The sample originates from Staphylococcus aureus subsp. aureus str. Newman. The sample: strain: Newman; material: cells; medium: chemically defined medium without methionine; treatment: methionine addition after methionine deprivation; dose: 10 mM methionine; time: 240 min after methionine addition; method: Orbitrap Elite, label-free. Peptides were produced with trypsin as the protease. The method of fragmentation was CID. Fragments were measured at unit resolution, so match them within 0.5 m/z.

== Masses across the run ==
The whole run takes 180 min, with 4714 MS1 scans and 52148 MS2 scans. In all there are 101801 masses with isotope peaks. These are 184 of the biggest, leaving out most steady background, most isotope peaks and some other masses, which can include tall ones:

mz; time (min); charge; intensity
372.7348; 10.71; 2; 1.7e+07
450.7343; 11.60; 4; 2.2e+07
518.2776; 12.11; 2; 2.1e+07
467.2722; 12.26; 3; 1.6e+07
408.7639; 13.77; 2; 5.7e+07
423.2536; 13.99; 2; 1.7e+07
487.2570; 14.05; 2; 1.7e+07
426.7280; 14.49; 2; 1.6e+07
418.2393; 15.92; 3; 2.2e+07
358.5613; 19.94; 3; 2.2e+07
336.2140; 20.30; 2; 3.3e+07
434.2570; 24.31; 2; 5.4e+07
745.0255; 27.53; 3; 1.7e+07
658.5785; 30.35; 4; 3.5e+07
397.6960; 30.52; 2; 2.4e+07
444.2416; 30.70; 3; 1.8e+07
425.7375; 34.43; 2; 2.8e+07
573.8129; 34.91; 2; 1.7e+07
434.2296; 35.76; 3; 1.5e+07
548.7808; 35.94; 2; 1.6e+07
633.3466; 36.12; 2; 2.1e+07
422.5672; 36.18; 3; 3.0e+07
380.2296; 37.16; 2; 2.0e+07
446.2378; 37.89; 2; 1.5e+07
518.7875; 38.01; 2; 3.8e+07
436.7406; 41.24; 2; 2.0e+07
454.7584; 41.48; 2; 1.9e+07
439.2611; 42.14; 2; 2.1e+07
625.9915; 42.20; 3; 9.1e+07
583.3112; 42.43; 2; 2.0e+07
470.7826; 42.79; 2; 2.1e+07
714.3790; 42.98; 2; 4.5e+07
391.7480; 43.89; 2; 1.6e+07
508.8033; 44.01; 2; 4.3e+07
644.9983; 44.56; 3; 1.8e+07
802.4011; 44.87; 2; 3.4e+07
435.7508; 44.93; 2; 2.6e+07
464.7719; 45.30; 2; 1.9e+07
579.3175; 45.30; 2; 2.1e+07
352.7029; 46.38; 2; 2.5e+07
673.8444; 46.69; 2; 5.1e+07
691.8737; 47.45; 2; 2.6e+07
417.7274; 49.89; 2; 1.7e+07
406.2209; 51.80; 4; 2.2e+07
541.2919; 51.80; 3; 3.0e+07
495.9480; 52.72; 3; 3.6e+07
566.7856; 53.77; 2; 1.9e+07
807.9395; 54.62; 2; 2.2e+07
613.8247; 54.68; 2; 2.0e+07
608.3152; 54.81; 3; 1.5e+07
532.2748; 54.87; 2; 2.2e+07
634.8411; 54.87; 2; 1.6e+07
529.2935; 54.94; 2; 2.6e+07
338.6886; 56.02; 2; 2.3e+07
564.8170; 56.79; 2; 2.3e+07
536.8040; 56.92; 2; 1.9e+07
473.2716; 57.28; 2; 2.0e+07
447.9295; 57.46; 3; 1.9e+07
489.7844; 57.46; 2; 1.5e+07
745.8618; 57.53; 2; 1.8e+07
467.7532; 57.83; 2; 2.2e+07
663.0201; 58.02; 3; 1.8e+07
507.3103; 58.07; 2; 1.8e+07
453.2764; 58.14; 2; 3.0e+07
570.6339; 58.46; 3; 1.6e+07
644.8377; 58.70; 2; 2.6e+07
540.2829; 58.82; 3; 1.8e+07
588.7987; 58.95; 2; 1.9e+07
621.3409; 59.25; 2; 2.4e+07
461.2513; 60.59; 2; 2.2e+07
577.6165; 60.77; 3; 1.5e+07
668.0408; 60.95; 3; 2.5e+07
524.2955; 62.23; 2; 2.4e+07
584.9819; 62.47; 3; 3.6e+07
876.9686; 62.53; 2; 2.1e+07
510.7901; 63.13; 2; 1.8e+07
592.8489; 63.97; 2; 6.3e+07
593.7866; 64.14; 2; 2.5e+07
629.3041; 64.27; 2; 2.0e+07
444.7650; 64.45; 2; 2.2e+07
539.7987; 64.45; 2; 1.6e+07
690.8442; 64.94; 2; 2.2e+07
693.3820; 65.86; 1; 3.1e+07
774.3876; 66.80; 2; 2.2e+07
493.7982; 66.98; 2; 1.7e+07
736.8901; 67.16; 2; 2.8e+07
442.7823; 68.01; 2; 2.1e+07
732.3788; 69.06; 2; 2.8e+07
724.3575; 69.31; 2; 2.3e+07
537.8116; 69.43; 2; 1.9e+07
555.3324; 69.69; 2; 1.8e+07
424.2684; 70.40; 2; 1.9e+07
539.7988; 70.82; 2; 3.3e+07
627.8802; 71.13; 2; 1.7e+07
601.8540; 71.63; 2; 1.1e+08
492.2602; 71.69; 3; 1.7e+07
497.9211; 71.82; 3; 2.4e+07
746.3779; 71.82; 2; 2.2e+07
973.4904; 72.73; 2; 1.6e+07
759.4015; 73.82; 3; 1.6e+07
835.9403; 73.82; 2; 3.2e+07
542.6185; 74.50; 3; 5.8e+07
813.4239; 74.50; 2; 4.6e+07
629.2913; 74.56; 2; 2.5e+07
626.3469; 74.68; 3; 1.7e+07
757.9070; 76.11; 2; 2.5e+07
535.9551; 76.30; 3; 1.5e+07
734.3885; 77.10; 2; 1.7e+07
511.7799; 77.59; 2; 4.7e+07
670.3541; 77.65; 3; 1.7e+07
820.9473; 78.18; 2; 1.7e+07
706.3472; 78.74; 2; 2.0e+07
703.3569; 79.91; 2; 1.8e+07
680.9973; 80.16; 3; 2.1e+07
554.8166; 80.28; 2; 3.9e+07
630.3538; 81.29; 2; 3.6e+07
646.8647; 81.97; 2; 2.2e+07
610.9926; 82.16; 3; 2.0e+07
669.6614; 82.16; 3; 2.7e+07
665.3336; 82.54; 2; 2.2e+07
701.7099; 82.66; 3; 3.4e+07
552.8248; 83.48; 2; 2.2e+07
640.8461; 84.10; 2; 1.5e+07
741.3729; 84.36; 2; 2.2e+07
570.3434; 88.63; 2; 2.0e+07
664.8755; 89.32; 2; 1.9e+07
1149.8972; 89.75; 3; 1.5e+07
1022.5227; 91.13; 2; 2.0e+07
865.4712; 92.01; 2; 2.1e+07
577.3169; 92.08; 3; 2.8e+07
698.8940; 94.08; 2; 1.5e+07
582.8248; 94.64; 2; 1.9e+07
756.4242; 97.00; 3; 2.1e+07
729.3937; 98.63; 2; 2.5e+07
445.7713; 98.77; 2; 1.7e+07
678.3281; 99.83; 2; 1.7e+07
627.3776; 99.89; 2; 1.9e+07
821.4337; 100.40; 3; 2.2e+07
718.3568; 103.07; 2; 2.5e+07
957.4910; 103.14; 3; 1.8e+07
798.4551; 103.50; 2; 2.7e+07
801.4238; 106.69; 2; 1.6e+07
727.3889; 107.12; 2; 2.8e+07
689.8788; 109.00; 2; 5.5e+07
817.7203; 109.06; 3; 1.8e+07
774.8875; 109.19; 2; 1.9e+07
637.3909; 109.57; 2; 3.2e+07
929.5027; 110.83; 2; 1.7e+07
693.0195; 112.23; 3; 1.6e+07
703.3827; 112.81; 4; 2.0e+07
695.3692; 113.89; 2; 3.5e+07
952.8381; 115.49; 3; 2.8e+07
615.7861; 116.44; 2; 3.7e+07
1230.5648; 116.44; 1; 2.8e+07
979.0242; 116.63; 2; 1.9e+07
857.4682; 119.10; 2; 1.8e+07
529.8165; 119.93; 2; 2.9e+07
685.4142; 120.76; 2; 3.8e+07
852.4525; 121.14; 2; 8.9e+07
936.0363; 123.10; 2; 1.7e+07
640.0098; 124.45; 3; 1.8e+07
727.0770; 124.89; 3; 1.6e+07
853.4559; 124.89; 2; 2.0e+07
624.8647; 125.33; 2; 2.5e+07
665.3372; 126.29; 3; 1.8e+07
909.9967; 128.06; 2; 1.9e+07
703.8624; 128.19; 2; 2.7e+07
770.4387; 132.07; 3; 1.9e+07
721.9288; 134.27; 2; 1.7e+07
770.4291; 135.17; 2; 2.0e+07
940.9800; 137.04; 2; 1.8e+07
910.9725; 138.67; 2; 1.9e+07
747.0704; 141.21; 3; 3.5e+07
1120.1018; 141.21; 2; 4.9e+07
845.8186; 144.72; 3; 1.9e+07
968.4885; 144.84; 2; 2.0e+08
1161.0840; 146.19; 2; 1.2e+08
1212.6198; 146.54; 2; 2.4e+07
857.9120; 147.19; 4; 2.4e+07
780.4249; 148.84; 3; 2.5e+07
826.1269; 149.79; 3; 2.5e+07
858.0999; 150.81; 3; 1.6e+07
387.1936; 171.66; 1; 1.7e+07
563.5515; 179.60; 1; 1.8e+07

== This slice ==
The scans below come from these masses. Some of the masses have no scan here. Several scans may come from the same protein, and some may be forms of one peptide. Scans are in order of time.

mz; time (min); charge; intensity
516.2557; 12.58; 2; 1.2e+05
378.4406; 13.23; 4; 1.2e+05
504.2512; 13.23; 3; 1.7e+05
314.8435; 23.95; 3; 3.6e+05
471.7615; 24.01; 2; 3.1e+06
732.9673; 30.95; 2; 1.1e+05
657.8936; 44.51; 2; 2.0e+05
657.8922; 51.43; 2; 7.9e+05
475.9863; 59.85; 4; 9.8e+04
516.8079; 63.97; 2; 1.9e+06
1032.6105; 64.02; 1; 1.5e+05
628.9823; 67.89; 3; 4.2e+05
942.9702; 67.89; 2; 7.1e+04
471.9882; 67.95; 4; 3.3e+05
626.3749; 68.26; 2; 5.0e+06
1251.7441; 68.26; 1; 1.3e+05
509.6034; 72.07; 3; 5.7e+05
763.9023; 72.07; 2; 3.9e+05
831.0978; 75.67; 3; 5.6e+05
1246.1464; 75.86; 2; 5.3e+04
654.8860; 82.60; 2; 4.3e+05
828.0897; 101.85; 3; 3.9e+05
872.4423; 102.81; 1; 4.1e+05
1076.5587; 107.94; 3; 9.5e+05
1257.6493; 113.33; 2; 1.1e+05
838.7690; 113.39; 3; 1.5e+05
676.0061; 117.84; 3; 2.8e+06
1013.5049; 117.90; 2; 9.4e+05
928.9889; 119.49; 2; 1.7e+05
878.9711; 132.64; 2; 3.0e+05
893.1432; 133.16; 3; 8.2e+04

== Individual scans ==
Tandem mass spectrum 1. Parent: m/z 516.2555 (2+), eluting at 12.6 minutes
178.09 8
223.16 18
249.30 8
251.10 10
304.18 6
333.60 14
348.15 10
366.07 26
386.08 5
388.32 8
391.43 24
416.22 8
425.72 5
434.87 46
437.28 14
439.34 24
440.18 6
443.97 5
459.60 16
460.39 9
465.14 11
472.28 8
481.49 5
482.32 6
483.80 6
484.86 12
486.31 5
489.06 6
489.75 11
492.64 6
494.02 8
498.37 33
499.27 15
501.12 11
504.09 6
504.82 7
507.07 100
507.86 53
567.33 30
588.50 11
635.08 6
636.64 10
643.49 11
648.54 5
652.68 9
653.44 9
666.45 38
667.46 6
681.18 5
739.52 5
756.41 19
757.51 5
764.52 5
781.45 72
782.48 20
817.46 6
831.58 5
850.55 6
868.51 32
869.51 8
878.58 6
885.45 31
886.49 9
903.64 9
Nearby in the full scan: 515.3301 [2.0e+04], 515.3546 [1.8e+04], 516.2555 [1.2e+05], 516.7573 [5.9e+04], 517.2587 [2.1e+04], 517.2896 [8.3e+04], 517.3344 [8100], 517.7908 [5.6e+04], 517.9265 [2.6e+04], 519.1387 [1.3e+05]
Candidate: YSDVKYEK, high, 99%
Annotation:
507.07 → prec-H2O^2+
781.45 → y6
434.87 → y7^2+
666.45 → y5
868.51 → y7
885.45 → b7
567.33 → y4
366.07 → b3
439.34 → y3
391.43 → y6^2+
782.48 → y6 isotope
756.41 → b6
223.16 → a2
437.28 → a4
465.14 → b4
348.15 → b3-H2O
251.10 → b2
886.49 → b7 isotope
869.51 → y7 isotope
667.46 → y5 isotope
440.18 → y3 isotope
850.55 → y7-H2O
764.52 → y6-NH3
757.51 → b6 isotope
648.54 → y5-H2O
739.52 → b6-NH3

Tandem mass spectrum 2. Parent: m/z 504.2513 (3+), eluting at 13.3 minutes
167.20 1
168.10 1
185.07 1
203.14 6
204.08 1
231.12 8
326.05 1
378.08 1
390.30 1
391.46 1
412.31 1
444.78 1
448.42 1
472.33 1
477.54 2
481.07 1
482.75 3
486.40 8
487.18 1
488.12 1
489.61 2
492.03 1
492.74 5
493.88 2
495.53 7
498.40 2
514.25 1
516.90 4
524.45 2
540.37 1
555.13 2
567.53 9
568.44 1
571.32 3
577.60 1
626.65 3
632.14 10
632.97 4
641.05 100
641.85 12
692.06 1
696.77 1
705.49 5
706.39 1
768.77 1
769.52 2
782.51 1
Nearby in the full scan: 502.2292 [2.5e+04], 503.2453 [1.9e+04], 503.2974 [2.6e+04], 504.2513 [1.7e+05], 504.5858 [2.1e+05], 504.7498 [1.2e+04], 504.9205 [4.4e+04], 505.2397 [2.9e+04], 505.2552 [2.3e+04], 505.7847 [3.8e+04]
Candidate: TEFTHINQQGHAK, high, 99%
Annotation:
641.05 → y11^2+
632.14 → y11-H2O^2+ or y11-NH3^2+
567.53 → y10^2+
231.12 → b2
486.40 → b8^2+
203.14 → a2
705.49 → y12^2+
516.90 → y9^2+

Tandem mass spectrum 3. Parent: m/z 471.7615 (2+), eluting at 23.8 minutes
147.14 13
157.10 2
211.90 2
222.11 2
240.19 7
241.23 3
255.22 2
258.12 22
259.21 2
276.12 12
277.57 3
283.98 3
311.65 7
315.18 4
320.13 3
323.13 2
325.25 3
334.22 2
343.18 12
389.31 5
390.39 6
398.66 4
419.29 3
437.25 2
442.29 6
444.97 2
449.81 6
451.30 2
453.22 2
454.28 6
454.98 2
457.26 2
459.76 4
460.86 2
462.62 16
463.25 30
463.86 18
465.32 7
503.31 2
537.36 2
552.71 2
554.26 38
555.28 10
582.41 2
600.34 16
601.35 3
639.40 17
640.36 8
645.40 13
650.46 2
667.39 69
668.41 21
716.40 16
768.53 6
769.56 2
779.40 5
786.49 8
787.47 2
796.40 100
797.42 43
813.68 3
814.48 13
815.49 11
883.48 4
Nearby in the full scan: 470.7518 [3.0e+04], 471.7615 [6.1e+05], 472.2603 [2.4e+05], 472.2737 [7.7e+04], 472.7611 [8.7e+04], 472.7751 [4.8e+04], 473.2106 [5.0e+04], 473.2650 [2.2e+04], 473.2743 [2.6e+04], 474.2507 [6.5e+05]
Candidate: RWPNIEK, high, 99%
Annotation:
796.40 → b6
667.39 → b5
797.42 → b6 isotope
554.26 → b4
258.12 → y2-H2O
668.41 → b5 isotope
639.40 → a5
600.34 → y5
462.62 → prec-H2O^2+
147.14 → y1
343.18 → b2
276.12 → y2
555.28 → b4 isotope
786.49 → y6
779.40 → b6-NH3
389.31 → y3
315.18 → a2
325.25 → b2-H2O
601.35 → y5 isotope
787.47 → y6 isotope
582.41 → y5-H2O

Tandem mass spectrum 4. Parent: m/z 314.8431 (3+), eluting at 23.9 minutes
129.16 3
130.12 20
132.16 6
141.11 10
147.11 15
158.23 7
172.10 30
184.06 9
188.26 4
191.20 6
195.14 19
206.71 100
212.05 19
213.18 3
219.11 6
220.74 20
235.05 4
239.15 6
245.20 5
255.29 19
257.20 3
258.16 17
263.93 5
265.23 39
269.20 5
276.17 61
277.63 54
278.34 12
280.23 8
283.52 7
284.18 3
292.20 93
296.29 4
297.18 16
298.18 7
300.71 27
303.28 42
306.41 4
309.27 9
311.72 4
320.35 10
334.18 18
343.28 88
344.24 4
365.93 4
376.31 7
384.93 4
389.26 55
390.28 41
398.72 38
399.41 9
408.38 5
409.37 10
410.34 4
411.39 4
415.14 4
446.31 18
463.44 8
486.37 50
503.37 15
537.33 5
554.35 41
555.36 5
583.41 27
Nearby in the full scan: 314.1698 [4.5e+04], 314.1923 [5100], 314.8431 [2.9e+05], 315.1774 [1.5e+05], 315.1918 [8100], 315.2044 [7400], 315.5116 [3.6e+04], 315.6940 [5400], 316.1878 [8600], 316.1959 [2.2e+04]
Same neutral mass as scan 3, in a different charge state and at about the same time. The peaks in common include scan 3's b2, b4, y1, y2 and y3.
Candidate: RWPNIEK, high, 99%
Annotation:
343.28 → b2
276.17 → y2
389.26 → y3
277.63 → b4^2+
554.35 → b4
398.72 → b6^2+
172.10 → b2^2+
300.71 → y5^2+
583.41 → y5-NH3
130.12 → y1-NH3
220.74 → b3^2+
195.14 → y3^2+
334.18 → b5^2+
258.16 → y2-H2O
503.37 → y4
147.11 → y1
555.36 → b4 isotope

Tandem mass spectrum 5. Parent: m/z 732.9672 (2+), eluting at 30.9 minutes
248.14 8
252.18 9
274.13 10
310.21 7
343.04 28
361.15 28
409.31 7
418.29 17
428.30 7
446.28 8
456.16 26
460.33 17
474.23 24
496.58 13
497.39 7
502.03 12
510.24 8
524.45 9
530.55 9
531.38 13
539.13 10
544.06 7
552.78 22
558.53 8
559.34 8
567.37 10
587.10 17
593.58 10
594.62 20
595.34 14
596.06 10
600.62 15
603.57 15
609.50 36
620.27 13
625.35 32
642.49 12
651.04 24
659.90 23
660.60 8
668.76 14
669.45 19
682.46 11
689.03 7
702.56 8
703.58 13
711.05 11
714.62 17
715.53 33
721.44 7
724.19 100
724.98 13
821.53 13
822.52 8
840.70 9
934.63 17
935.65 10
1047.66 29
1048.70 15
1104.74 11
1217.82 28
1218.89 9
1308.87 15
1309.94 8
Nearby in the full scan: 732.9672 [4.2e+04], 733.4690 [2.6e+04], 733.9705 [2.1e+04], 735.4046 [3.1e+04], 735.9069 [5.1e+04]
Candidate: RPATAKPVLLGITK, high, 99%
Annotation:
724.19 → prec-H2O^2+
609.50 → b12^2+
625.35 → b6
1047.66 → b10
361.15 → y3
1217.82 → b12
934.63 → b9
418.29 → y4
1308.87 → y13
1048.70 → b10 isotope
821.53 → b8
531.38 → y5
1104.74 → b11
935.65 → b9 isotope
840.70 → y8
1218.89 → b12 isotope
1309.94 → y13 isotope
248.14 → y2
409.31 → b4-NH3

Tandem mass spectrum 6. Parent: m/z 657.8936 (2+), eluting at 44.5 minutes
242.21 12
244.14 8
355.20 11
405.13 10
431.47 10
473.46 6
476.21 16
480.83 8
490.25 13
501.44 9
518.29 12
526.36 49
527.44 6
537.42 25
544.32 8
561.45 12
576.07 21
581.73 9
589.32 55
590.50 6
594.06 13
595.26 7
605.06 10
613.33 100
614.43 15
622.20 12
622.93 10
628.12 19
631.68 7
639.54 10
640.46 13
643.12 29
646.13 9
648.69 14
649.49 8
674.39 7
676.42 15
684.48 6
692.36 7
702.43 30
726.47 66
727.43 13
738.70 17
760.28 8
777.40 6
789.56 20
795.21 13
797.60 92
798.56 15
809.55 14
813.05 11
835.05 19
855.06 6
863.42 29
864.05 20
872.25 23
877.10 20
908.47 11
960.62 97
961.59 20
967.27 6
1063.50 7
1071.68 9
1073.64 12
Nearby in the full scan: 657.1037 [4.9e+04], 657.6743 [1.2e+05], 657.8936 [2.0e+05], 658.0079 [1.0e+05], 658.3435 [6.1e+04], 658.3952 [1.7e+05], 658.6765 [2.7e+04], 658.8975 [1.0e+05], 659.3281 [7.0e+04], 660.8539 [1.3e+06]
Candidate: GAIIYAISPK(+57.02)PK, medium, 75%
Annotation:
613.33 → y5
960.62 → y8
797.60 → y7
726.47 → y6
589.32 → b6
526.36 → y4
702.43 → b7
537.42 → y9^2+
961.59 → y8 isotope
789.56 → b8
798.56 → y7 isotope
614.43 → y5 isotope
594.06 → y10^2+
727.43 → y6 isotope
490.25 → a5
1073.64 → y9
242.21 → b3
518.29 → b5
355.20 → b4
1071.68 → b10
480.83 → y8^2+
244.14 → y2
674.39 → a7
590.50 → b6 isotope
684.48 → b7-H2O
527.44 → y4 isotope

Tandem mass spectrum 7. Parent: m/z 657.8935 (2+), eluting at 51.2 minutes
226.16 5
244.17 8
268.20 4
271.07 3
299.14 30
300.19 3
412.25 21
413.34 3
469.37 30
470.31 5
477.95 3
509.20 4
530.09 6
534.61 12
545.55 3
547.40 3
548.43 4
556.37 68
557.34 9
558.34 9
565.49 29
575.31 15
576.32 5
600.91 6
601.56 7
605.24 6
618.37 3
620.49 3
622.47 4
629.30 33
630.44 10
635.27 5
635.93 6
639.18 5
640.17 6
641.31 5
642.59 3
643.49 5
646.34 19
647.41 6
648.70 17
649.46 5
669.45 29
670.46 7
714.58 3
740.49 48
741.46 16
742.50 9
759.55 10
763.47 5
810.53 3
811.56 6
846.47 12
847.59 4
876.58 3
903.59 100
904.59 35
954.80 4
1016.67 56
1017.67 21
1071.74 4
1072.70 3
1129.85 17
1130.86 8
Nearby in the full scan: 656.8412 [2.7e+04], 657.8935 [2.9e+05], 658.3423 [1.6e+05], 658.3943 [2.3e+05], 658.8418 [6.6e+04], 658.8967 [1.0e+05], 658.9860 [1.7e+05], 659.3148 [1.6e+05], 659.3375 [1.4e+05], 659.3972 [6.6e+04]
Candidate: (+57.02)-GAIIYAISPKPK, medium, 70%
Annotation:
903.59 → y8
556.37 → y5
1016.67 → y9
740.49 → y7
904.59 → y8 isotope
299.14 → b3
469.37 → y4
565.49 → y10^2+
669.45 → y6
1017.67 → y9 isotope
412.25 → b4
646.34 → b6
1129.85 → y10
648.70 → prec-H2O^2+
575.31 → b5
846.47 → b8
759.55 → b7
1130.86 → y10 isotope
244.17 → y2
670.46 → y6 isotope
647.41 → b6 isotope
600.91 → y11^2+
576.32 → b5 isotope
226.16 → y2-H2O
470.31 → y4 isotope
847.59 → b8 isotope
1071.74 → b10
413.34 → b4 isotope
618.37 → a6
1072.70 → b10 isotope
547.40 → a5

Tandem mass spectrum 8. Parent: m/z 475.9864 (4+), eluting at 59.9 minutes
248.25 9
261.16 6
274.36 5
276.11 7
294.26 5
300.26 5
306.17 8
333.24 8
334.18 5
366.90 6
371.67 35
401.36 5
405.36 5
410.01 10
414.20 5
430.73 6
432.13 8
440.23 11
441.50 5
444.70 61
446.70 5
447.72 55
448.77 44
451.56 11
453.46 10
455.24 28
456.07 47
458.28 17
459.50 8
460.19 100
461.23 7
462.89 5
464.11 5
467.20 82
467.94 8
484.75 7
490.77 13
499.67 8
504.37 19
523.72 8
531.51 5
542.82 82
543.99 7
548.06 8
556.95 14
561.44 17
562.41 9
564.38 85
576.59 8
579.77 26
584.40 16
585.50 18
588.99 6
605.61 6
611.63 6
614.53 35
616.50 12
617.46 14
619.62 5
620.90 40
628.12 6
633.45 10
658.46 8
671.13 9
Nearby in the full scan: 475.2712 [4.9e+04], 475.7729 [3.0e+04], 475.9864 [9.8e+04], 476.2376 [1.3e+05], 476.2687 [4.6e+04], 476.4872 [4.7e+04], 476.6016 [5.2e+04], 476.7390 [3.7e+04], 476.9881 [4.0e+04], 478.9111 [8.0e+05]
Candidate: M(+15.99)QGVEIDDKHVEVMVR, high, 99%
Annotation:
542.82 → y14^3+
447.72 → y11^3+
371.67 → y9^3+
614.53 → y10^2+
504.37 → y4
585.50 → b10^2+ or y15^3+
561.44 → b5
556.95 → y9^2+
633.45 → y5
671.13 → y11^2+
248.25 → a2
576.59 → b10-H2O^2+ or b15^3+
432.13 → b4
333.24 → b3
276.11 → b2
274.36 → y2
405.36 → y3

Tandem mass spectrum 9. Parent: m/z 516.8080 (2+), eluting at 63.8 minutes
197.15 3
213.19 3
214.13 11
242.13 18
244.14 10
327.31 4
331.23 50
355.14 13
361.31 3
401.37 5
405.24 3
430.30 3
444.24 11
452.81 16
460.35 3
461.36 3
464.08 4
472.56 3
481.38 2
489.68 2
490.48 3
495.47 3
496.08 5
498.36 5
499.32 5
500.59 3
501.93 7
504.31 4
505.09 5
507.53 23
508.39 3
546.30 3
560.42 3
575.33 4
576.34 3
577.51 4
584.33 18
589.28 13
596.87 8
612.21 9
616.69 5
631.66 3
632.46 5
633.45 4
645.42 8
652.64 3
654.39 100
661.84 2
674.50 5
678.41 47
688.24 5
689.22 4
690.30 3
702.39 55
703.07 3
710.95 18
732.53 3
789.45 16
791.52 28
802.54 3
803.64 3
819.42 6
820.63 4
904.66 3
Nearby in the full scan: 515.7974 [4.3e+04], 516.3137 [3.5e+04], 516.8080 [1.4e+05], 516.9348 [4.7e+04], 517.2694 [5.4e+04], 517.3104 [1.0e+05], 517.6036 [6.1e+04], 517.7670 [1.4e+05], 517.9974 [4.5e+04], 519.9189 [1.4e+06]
Candidate: GAIIYAISPK, high, 99%
Annotation:
702.39 → b7
331.23 → y3
678.41 → y6
791.52 → y7
507.53 → prec-H2O^2+
242.13 → b3
452.81 → y8^2+
789.45 → b8
355.14 → b4
589.28 → b6
444.24 → y4
214.13 → a3
244.14 → y2
498.36 → y5-NH3
327.31 → a4

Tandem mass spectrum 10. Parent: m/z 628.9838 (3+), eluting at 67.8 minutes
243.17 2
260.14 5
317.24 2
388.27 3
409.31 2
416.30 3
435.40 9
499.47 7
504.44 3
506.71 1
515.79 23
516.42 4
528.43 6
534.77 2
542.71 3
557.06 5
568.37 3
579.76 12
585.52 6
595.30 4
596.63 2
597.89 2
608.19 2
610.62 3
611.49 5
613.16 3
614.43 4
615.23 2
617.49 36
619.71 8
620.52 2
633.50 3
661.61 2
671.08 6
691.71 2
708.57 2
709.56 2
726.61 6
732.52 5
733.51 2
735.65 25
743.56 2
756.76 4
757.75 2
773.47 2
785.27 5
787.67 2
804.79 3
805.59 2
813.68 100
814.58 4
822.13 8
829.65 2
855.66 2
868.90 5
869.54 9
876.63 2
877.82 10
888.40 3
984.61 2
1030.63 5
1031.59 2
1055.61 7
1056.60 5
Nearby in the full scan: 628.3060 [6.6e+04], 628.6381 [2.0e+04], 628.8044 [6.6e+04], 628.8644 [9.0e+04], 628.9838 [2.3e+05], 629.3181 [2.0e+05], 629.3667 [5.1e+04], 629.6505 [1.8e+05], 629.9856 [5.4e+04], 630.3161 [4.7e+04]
Against scan 8, this peptide measures about 15.99 Da lighter. Shared peaks include scan 8's y4, y5, y9^2+, y10^2+ and y11^2+. Moved by the same mass: that scan's b2 to 260.14, b4 to 416.30.
Candidate: MQGVEIDDKHVEVMVR, high, 99%
Annotation:
813.68 → y14^2+
735.65 → y12^2+
579.76 → y15-H2O^3+ or y15-NH3^3+
877.82 → y15^2+
435.40 → y7^2+
869.54 → y7
499.47 → y8^2+
671.08 → y11^2+
557.06 → y9^2+
260.14 → b2
732.52 → y6
614.43 → y10^2+
416.30 → b4
633.50 → y5
504.44 → y4
888.40 → b8
243.17 → b2-NH3
733.51 → y6 isotope

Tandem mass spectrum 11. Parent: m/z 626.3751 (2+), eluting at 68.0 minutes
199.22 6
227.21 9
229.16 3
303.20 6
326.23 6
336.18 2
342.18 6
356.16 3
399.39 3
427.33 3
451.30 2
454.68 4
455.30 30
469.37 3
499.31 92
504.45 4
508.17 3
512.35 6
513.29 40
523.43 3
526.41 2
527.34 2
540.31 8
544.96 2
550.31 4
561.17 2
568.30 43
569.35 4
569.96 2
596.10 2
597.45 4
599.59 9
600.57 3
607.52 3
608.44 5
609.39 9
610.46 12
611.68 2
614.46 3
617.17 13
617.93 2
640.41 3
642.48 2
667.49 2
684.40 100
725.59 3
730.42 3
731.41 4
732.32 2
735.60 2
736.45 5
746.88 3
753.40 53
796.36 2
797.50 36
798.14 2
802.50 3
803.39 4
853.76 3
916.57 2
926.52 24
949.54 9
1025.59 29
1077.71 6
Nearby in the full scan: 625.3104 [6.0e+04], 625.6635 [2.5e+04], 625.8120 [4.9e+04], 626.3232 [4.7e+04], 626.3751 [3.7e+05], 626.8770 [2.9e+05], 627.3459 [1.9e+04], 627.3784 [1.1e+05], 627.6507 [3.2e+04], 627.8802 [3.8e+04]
Candidate: IIVEIGQPVQR, high, 99%
Annotation:
684.40 → y6
499.31 → y4
753.40 → b7
568.30 → b5
513.29 → y9^2+
797.50 → y7
455.30 → b4
1025.59 → y9
926.52 → y8
617.17 → prec-H2O^2+
610.46 → y5-NH3
227.21 → b2
609.39 → y5-H2O
949.54 → b9
540.31 → a5
326.23 → b3
199.22 → a2
303.20 → y2
1077.71 → b10
736.45 → b7-NH3
550.31 → b5-H2O
569.35 → b5 isotope
597.45 → a6
399.39 → y7^2+
427.33 → a4
569.96 → y10^2+

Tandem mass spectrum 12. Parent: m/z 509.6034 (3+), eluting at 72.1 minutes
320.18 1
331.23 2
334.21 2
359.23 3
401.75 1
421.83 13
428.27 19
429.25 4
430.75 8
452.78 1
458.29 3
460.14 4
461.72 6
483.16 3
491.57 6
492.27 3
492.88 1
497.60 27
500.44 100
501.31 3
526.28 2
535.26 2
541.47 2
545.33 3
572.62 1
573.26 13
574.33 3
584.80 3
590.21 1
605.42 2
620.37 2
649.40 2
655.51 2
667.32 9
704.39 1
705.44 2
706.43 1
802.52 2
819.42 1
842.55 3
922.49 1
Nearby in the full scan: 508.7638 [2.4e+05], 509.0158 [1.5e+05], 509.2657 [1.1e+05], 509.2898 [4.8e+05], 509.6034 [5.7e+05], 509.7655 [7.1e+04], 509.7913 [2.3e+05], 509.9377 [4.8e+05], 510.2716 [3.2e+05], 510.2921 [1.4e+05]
Candidate: EHGTIEPGTFVALR, fairly high, 90%
Annotation:
421.83 → y8-H2O^2+
667.32 → b6
430.75 → y8^2+
461.72 → b9^2+
458.29 → y4
584.80 → b11^2+
842.55 → y8-H2O
359.23 → y3
605.42 → y5
649.40 → b6-H2O
535.26 → b10^2+

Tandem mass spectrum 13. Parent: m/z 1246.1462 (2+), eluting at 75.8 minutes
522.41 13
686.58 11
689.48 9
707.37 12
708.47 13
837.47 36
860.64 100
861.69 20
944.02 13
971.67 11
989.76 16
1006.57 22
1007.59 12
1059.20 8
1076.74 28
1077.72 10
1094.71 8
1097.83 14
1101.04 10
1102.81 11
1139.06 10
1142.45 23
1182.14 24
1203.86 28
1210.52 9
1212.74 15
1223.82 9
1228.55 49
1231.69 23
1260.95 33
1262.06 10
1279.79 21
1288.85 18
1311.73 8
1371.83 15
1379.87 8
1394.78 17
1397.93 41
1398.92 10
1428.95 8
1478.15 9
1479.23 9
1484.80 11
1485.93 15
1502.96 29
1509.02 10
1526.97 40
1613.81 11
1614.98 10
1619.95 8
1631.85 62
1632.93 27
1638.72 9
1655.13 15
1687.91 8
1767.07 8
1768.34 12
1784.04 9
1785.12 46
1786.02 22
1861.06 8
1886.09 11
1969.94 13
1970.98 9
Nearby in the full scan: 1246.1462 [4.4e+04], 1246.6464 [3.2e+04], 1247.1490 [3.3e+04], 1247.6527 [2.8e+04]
Candidate: AHIEAWEKEHGTIEPGTFVALR, high, 99%
Annotation:
860.64 → y8
1631.85 → b14
1397.93 → y13
1526.97 → y14
837.47 → b7
1260.95 → y12
1502.96 → b13
1203.86 → y11
1076.74 → b9-H2O
1632.93 → b14 isotope
1231.69 → b10
1142.45 → y20^2+
861.69 → y8 isotope
1288.85 → b11
989.76 → y9
1655.13 → y15
1485.93 → b13-NH3
1371.83 → b12-H2O
708.47 → b6
1969.94 → y17
522.41 → b5
971.67 → y9-H2O
1102.81 → y10
1613.81 → b14-H2O
1484.80 → b13-H2O
1509.02 → y14-H2O
1398.92 → y13 isotope
1262.06 → y12 isotope
1614.98 → b14-H2O isotope
1784.04 → y16
1970.98 → y17 isotope
689.48 → y6-NH3
1379.87 → y13-H2O
1094.71 → b9
1767.07 → y16-NH3

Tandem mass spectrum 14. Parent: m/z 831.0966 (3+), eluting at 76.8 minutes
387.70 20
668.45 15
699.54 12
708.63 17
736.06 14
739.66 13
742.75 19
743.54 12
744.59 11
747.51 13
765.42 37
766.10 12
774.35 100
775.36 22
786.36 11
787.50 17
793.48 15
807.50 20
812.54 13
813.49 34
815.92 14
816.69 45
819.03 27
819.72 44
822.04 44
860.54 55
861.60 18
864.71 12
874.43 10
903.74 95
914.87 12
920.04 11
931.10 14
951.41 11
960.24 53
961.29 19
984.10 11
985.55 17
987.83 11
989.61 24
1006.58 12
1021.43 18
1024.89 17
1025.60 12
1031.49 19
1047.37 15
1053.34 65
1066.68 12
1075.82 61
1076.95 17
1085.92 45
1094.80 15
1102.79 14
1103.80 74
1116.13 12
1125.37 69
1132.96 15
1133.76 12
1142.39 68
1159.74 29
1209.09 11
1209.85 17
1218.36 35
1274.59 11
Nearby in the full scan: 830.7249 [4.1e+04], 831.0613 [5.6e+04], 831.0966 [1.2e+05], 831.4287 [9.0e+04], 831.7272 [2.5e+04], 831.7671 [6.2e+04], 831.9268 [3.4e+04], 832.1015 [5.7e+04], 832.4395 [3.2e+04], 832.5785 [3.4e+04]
Same neutral mass as scan 13, at another charge. The peaks in common include that scan's y8, y9 and y20^2+.
Candidate: AHIEAWEKEHGTIEPGTFVALR, high, 99%
Annotation:
1142.39 → y20^2+
860.54 → y8
816.69 → b14^2+
1085.92 → y19^2+
989.61 → y9
807.50 → b14-H2O^2+ or y21^3+
861.60 → y8 isotope
1021.43 → y18^2+
985.55 → y17^2+
1102.79 → b20^2+ or y10
699.54 → y13^2+

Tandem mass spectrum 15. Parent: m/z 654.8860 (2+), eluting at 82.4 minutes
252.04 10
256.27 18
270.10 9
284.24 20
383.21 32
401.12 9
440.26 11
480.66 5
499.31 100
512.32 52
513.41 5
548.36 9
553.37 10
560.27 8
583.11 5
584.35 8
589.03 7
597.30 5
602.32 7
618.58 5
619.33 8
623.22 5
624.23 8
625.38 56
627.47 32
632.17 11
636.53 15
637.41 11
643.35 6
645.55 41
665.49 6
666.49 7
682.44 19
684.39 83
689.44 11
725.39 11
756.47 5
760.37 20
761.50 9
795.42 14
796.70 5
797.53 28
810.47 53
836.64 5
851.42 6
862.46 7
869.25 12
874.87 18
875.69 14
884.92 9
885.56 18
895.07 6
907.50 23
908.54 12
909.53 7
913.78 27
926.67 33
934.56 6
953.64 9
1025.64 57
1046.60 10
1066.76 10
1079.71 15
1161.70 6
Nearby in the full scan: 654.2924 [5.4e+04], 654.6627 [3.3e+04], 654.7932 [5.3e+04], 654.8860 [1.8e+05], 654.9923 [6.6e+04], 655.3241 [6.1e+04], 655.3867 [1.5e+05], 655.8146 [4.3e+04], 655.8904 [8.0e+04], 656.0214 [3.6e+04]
Relative to scan 11, this peptide measures about 57.02 Da heavier. Shared peaks include scan 11's y4, y6, y7, y8 and y9. Moved by the same mass: that scan's b2 to 284.24, b3 to 383.21, b4 to 512.32, b5 to 625.38, b7 to 810.47.
Candidate: (+57.02)-IIVEIGQPVQR, medium, 75%
Annotation:
499.31 → y4
684.39 → y6
1025.64 → y9
625.38 → b5
810.47 → b7
512.32 → b4
645.55 → prec-H2O^2+
926.67 → y8
627.47 → y5
383.21 → b3
797.53 → y7
907.50 → b8
284.24 → b2
682.44 → b6
256.27 → a2

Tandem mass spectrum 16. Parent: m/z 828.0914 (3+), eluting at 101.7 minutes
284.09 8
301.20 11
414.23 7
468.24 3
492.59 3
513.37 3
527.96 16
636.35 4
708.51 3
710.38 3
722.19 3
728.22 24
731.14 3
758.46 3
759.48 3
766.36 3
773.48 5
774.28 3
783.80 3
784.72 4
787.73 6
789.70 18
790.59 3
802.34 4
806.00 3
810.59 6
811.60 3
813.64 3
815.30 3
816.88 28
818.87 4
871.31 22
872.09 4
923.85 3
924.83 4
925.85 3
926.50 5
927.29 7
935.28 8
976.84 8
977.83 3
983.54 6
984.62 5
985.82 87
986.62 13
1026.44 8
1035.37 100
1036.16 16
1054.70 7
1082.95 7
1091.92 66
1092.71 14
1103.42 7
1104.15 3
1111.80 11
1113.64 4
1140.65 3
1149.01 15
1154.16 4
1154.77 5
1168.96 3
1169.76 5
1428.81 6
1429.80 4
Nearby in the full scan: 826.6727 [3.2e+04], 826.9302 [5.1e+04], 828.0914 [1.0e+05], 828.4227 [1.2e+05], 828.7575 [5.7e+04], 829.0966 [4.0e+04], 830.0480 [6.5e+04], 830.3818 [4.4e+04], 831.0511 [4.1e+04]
Candidate: WNIVTQYGTHIDAPIHFVENK, high, 99%
Annotation:
1035.37 → y18^2+
985.82 → y17^2+
1091.92 → y19^2+
728.22 → y19^3+
871.31 → y15^2+
789.70 → y14^2+
527.96 → y9^2+
1149.01 → y20^2+
1111.80 → b19^2+
301.20 → b2
1026.44 → y18-H2O^2+ or y18-NH3^2+
284.09 → b2-NH3
935.28 → y16^2+
414.23 → b3
1054.70 → y9
1428.81 → b12
983.54 → y8
773.48 → y6
1169.76 → y10
636.35 → y5
1429.80 → b12 isotope
513.37 → b4
710.38 → y12^2+

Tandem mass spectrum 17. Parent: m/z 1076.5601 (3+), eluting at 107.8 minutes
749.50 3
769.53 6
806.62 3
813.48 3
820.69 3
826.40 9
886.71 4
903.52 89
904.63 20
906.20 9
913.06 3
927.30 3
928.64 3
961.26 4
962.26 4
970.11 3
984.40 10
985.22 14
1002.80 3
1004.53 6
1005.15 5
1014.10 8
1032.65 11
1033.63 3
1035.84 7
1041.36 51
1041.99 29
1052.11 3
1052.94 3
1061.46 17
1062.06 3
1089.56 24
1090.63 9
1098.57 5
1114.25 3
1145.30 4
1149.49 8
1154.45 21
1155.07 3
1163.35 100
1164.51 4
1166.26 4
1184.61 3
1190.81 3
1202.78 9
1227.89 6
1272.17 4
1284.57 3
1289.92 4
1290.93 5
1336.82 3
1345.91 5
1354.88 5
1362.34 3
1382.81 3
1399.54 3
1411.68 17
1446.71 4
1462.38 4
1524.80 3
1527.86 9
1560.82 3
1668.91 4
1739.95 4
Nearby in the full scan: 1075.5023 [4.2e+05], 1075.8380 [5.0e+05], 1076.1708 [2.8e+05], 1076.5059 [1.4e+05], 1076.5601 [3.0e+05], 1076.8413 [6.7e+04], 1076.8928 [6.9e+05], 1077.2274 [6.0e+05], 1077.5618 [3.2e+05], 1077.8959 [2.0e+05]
Candidate: NLATGEKVEVGEAVGTIAAQSIGEPGTQLTMR, high, 99%
Annotation:
1163.35 → b24^2+
903.52 → y8
1041.36 → b10
1089.56 → y10
1154.45 → b24-H2O^2+
904.63 → y8 isotope
1411.68 → b29^2+
1032.65 → y9
906.20 → b19^2+
826.40 → b17-H2O^2+ or b17-NH3^2+
1202.78 → y11
1090.63 → y10 isotope
1227.89 → b12
1354.88 → b28^2+
1290.93 → b27^2+
1668.91 → b17
1289.92 → y12
1739.95 → b18
1033.63 → y9 isotope
970.11 → b20^2+
1184.61 → y11-H2O
806.62 → y7
749.50 → y6
813.48 → b8

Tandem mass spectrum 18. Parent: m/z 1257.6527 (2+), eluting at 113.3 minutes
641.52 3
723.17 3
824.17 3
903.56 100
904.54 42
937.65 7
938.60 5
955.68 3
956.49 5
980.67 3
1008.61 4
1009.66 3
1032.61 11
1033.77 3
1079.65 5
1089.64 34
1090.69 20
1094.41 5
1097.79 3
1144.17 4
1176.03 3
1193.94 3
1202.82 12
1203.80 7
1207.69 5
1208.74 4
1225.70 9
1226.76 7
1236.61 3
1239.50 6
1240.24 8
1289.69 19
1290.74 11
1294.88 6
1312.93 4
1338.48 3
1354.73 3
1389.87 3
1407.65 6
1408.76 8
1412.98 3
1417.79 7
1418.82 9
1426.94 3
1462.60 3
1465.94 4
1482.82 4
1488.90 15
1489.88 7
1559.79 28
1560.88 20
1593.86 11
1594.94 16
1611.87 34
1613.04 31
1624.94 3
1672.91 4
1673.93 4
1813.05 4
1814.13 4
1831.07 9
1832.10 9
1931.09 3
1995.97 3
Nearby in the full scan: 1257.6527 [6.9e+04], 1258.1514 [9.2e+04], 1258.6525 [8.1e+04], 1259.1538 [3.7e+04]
Compared with scan 17, the neutral mass is about 713.37 Da lighter. Recurring here: that scan's y8, y9, y10, y11 and y12. Shifted by that mass: scan 17's b17 to 955.68 (b10 here).
Candidate: VEVGEAVGTIAAQSIGEPGTQLTMR, high, 99%
Annotation:
903.56 → y8
904.54 → y8 isotope
1089.64 → y10
1611.87 → b17
1613.04 → b17 isotope
1559.79 → y15
1090.69 → y10 isotope
1560.88 → y15 isotope
1289.69 → y12
1594.94 → b17-NH3
1488.90 → y14
1202.82 → y11
1290.74 → y12 isotope
1593.86 → b17-H2O
1032.61 → y9
1225.70 → b13
1831.07 → y18
1832.10 → y18 isotope
1408.76 → b15-NH3
1417.79 → y13
937.65 → b10-H2O
1203.80 → y11 isotope
1226.76 → b13 isotope
1489.88 → y14 isotope
1294.88 → b14-H2O
1079.65 → b12-H2O
1207.69 → b13-H2O
1814.13 → y18-H2O isotope
1465.94 → b16-NH3
1813.05 → y18-H2O
1008.61 → b11-H2O
1672.91 → y16
1482.82 → b16
1673.93 → y16 isotope
1009.66 → b11-H2O isotope
1097.79 → b12
1033.77 → y9 isotope
955.68 → b10

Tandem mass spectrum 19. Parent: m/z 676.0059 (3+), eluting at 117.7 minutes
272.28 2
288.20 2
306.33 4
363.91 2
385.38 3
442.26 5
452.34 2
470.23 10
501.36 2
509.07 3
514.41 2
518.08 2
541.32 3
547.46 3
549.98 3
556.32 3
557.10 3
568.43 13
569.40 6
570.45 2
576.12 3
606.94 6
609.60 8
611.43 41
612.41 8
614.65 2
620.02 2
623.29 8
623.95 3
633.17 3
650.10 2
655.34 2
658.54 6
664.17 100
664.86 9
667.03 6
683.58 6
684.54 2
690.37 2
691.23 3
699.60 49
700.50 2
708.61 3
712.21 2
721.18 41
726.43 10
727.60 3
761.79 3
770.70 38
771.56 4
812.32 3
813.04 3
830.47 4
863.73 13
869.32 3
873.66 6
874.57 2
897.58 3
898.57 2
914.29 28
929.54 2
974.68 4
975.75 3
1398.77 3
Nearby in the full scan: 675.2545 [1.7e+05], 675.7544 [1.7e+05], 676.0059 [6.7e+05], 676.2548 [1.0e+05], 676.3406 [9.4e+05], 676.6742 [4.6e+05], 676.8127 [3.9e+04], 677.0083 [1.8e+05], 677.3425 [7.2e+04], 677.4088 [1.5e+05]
Candidate: QATWVDLTHTFDPEIPR, high, 99%
Annotation:
699.60 → b12-H2O^2+
611.43 → y5
721.18 → y12^2+
770.70 → y13^2+
914.29 → y15^2+
863.73 → y14^2+
568.43 → b5-H2O or b10-H2O^2+
726.43 → y6
470.23 → b4-NH3
612.41 → y5 isotope
873.66 → y7
606.94 → y10^2+
306.33 → y5^2+
974.68 → y8
556.32 → y9^2+
385.38 → y3
897.58 → b8-H2O
975.75 → y8 isotope
727.60 → y6 isotope
874.57 → y7 isotope
363.91 → y6^2+
272.28 → y2
514.41 → y4

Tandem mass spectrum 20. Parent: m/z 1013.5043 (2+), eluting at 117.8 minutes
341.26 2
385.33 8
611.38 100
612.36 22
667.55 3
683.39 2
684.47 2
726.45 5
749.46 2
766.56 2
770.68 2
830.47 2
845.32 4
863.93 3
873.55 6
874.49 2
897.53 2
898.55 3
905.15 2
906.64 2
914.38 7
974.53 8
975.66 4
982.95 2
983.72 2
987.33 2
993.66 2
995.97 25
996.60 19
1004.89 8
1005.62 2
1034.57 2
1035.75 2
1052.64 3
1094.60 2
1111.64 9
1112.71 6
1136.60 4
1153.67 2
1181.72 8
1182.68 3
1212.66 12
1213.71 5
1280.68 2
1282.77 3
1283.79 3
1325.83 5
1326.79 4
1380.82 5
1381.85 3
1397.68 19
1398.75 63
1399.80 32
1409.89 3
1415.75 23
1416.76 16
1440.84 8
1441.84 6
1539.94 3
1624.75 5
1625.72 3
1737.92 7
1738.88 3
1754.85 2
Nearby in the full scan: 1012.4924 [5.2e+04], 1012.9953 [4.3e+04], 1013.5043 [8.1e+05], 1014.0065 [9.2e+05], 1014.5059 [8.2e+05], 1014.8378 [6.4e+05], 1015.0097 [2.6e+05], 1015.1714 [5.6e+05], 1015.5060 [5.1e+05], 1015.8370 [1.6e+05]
The same neutral mass as scan 19, in a different charge state and at about the same time. Recurring here: scan 19's y3, y5, y6, y7, y8 and y13^2+.
Candidate: QATWVDLTHTFDPEIPR, high, 99%
Annotation:
611.38 → y5
1398.75 → b12-NH3
1399.80 → b12-NH3 isotope
1415.75 → b12
612.36 → y5 isotope
1397.68 → b12-H2O
1416.76 → b12 isotope
1212.66 → y10
1111.64 → y9
974.53 → y8
1440.84 → y12
1004.89 → prec-H2O^2+
385.33 → y3
1737.92 → b15-NH3
873.55 → y7
1441.84 → y12 isotope
1112.71 → y9 isotope
1325.83 → y11
1624.75 → b14-NH3
1213.71 → y10 isotope
726.45 → y6
1326.79 → y11 isotope
975.66 → y8 isotope
1136.60 → b10-NH3
1539.94 → y13
1738.88 → b15-NH3 isotope
1283.79 → b11-NH3
1625.72 → b14-NH3 isotope
898.55 → b8-NH3
1052.64 → b9
1282.77 → b11-H2O
683.39 → b6-H2O
1094.60 → y9-NH3
1034.57 → b9-H2O
1754.85 → b15
770.68 → y13^2+
874.49 → y7 isotope
897.53 → b8-H2O
1153.67 → b10

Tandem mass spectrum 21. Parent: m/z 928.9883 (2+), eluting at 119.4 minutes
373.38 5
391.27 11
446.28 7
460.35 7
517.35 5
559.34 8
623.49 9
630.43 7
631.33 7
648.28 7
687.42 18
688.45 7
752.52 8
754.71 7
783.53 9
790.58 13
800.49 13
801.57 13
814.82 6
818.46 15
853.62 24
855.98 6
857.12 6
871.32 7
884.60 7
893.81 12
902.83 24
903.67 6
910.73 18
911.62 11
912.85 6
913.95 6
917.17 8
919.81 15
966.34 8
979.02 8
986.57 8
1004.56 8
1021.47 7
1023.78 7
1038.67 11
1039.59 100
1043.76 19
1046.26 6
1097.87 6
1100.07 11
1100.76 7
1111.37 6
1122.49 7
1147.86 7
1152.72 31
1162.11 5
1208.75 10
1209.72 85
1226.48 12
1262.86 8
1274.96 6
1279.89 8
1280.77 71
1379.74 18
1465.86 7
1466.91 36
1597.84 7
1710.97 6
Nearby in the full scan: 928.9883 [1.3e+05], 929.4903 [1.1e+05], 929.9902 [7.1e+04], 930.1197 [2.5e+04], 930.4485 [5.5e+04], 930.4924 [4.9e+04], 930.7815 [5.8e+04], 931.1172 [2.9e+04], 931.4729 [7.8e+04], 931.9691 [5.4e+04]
Candidate: NYLSVAGLN(+0.98)ATESYLLK, high, 98%
Annotation:
1039.59 → y9
1209.72 → y11
1280.77 → y12
1466.91 → y14
1152.72 → y10
853.62 → y7
687.42 → b7-H2O
1379.74 → y13
818.46 → b8
790.58 → y15^2+ or a8
800.49 → b8-H2O
391.27 → b3
623.49 → y5
559.34 → b5-H2O
752.52 → y6
1262.86 → y12-H2O
986.57 → b10-H2O
1004.56 → b10
630.43 → b6-H2O
1597.84 → b15
460.35 → b4-H2O
648.28 → b6
1710.97 → b16
373.38 → y3

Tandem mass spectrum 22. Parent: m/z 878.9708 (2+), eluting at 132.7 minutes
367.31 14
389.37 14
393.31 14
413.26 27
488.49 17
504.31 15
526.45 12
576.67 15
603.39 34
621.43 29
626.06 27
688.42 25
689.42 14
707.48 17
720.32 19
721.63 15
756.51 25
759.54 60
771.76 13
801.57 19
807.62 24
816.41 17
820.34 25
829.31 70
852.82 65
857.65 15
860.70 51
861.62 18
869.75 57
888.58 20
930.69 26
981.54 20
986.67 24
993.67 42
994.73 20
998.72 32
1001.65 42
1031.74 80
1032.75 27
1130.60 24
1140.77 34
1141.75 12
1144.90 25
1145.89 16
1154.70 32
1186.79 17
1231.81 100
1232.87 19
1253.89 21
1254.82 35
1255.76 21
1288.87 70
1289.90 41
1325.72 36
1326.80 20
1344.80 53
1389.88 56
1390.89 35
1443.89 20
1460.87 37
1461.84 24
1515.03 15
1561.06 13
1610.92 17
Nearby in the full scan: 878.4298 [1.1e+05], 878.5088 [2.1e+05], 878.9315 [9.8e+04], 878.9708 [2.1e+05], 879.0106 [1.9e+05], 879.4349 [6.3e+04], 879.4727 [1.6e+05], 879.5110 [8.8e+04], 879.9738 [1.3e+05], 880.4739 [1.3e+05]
Candidate: (+57.02)-GQAVITEIEGVVEDIK, medium, 65%
Annotation:
1231.81 → y11
759.54 → y7
1344.80 → y12
1001.65 → y9
603.39 → y5
998.72 → b9
1154.70 → b11
413.26 → b4
756.51 → b7
1130.60 → y10
1253.89 → b12
981.54 → b9-NH3
1443.89 → y13
888.58 → y8
1232.87 → y11 isotope
1610.92 → b15
1515.03 → y14
504.31 → y4
526.45 → b5

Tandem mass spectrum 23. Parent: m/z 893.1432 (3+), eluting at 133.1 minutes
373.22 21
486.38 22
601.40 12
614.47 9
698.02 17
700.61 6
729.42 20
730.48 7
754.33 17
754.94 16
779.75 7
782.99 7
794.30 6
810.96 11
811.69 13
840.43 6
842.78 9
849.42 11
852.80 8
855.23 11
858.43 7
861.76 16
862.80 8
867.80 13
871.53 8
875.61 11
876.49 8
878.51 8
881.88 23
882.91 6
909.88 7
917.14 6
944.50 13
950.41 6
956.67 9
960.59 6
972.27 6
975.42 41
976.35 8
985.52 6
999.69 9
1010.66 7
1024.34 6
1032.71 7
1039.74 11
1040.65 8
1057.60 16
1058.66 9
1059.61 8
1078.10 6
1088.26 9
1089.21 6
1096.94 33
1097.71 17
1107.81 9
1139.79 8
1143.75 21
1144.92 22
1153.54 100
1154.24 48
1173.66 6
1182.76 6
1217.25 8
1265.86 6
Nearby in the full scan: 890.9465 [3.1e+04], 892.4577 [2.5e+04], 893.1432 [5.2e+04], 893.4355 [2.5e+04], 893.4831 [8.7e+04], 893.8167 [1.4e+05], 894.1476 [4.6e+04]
Candidate: (+57.02)-YILGQDKYQVELLTNLDQLPTR, very low, 30%; YILGQDK(+57.02)YQVELLTNLDQLPTR, very low, 25%; YILGQD(+57.02)KYQVELLTNLDQLPTR, very low, 15%
The doubt is over which residue is modified.
Annotation, taking the likeliest candidate:
1153.54 → b19^2+
975.42 → b16^2+
1096.94 → b18^2+
486.38 → y4
373.22 → y3
729.42 → y6
754.33 → b12^2+
698.02 → b11^2+ or y12-H2O^2+
861.76 → b14^2+
1057.60 → y9
875.61 → b7
810.96 → b13^2+
956.67 → y8
1058.66 → y9 isotope
614.47 → y5
876.49 → b7 isotope
1032.71 → b17^2+
730.48 → y6 isotope
858.43 → b7-NH3

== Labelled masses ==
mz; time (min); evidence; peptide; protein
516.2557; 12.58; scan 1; YSDVKYEK; rpoC
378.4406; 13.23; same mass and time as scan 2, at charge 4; TEFTHINQQGHAK; moaC
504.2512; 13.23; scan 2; TEFTHINQQGHAK; moaC
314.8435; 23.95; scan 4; RWPNIEK; Uncharacterized protein (A0A0H3K6W6)
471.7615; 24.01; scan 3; RWPNIEK; Uncharacterized protein (A0A0H3K6W6)
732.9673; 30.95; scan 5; RPATAKPVLLGITK; rpoC
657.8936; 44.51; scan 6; GAIIYAISPK(+57.02)PK (uncertain); Uncharacterized protein (A0A0H3K6W6), if the peptide is right
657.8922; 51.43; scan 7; (+57.02)-GAIIYAISPKPK (uncertain); Uncharacterized protein (A0A0H3K6W6), if the peptide is right
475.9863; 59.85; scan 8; M(+15.99)QGVEIDDKHVEVMVR; rpoC
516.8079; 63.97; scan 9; GAIIYAISPK; Uncharacterized protein (A0A0H3K6W6)
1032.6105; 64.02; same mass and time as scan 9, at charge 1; GAIIYAISPK; Uncharacterized protein (A0A0H3K6W6)
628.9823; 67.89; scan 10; MQGVEIDDKHVEVMVR; rpoC
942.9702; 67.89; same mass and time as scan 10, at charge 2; MQGVEIDDKHVEVMVR; rpoC
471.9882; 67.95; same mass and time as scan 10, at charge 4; MQGVEIDDKHVEVMVR; rpoC
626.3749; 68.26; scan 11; IIVEIGQPVQR; rpoC
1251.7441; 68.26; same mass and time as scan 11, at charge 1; IIVEIGQPVQR; rpoC
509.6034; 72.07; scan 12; EHGTIEPGTFVALR; Uncharacterized protein (A0A0H3K6W6)
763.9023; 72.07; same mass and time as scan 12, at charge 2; EHGTIEPGTFVALR; Uncharacterized protein (A0A0H3K6W6)
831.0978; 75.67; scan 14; AHIEAWEKEHGTIEPGTFVALR; Uncharacterized protein (A0A0H3K6W6)
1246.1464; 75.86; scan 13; AHIEAWEKEHGTIEPGTFVALR; Uncharacterized protein (A0A0H3K6W6)
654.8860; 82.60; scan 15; (+57.02)-IIVEIGQPVQR (uncertain); rpoC, if the peptide is right
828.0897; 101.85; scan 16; WNIVTQYGTHIDAPIHFVENK; Uncharacterized protein (A0A0H3K6W6)
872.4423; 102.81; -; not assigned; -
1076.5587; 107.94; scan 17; NLATGEKVEVGEAVGTIAAQSIGEPGTQLTMR; rpoC
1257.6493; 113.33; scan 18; VEVGEAVGTIAAQSIGEPGTQLTMR; rpoC
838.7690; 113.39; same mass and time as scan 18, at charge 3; VEVGEAVGTIAAQSIGEPGTQLTMR; rpoC
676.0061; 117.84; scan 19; QATWVDLTHTFDPEIPR; Uncharacterized protein (A0A0H3K6W6)
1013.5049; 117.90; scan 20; QATWVDLTHTFDPEIPR; Uncharacterized protein (A0A0H3K6W6)
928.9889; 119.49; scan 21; NYLSVAGLN(+0.98)ATESYLLK; rpoC
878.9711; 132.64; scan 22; (+57.02)-GQAVITEIEGVVEDIK (uncertain); rpoC, if the peptide is right
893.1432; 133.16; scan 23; (+57.02)-YILGQDKYQVELLTNLDQLPTR (only a guess); Uncharacterized protein (A0A0H3K6W6), if the peptide is right

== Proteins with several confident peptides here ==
- Scans 1, 5, 8, 10, 11, 17, 18 and 21: 7 peptides of DNA-directed RNA polymerase subunit beta' (rpoC, P60284). These scans cover residues 910-941, 1014-1024, 1037-1053, 1061-1076, 1116-1129 and 1184-1191 of its 1207 residues. Scans 15 and 22 may belong here too.
- Scans 3, 4, 9, 12, 13, 14, 16, 19 and 20: 6 peptides of Uncharacterized protein (NWMN_0347, A0A0H3K6W6). These scans cover residues 15-31, 56-76, 111-132, 138-144 and 222-231 of its 250 residues. Scans 6, 7 and 23 may belong here too.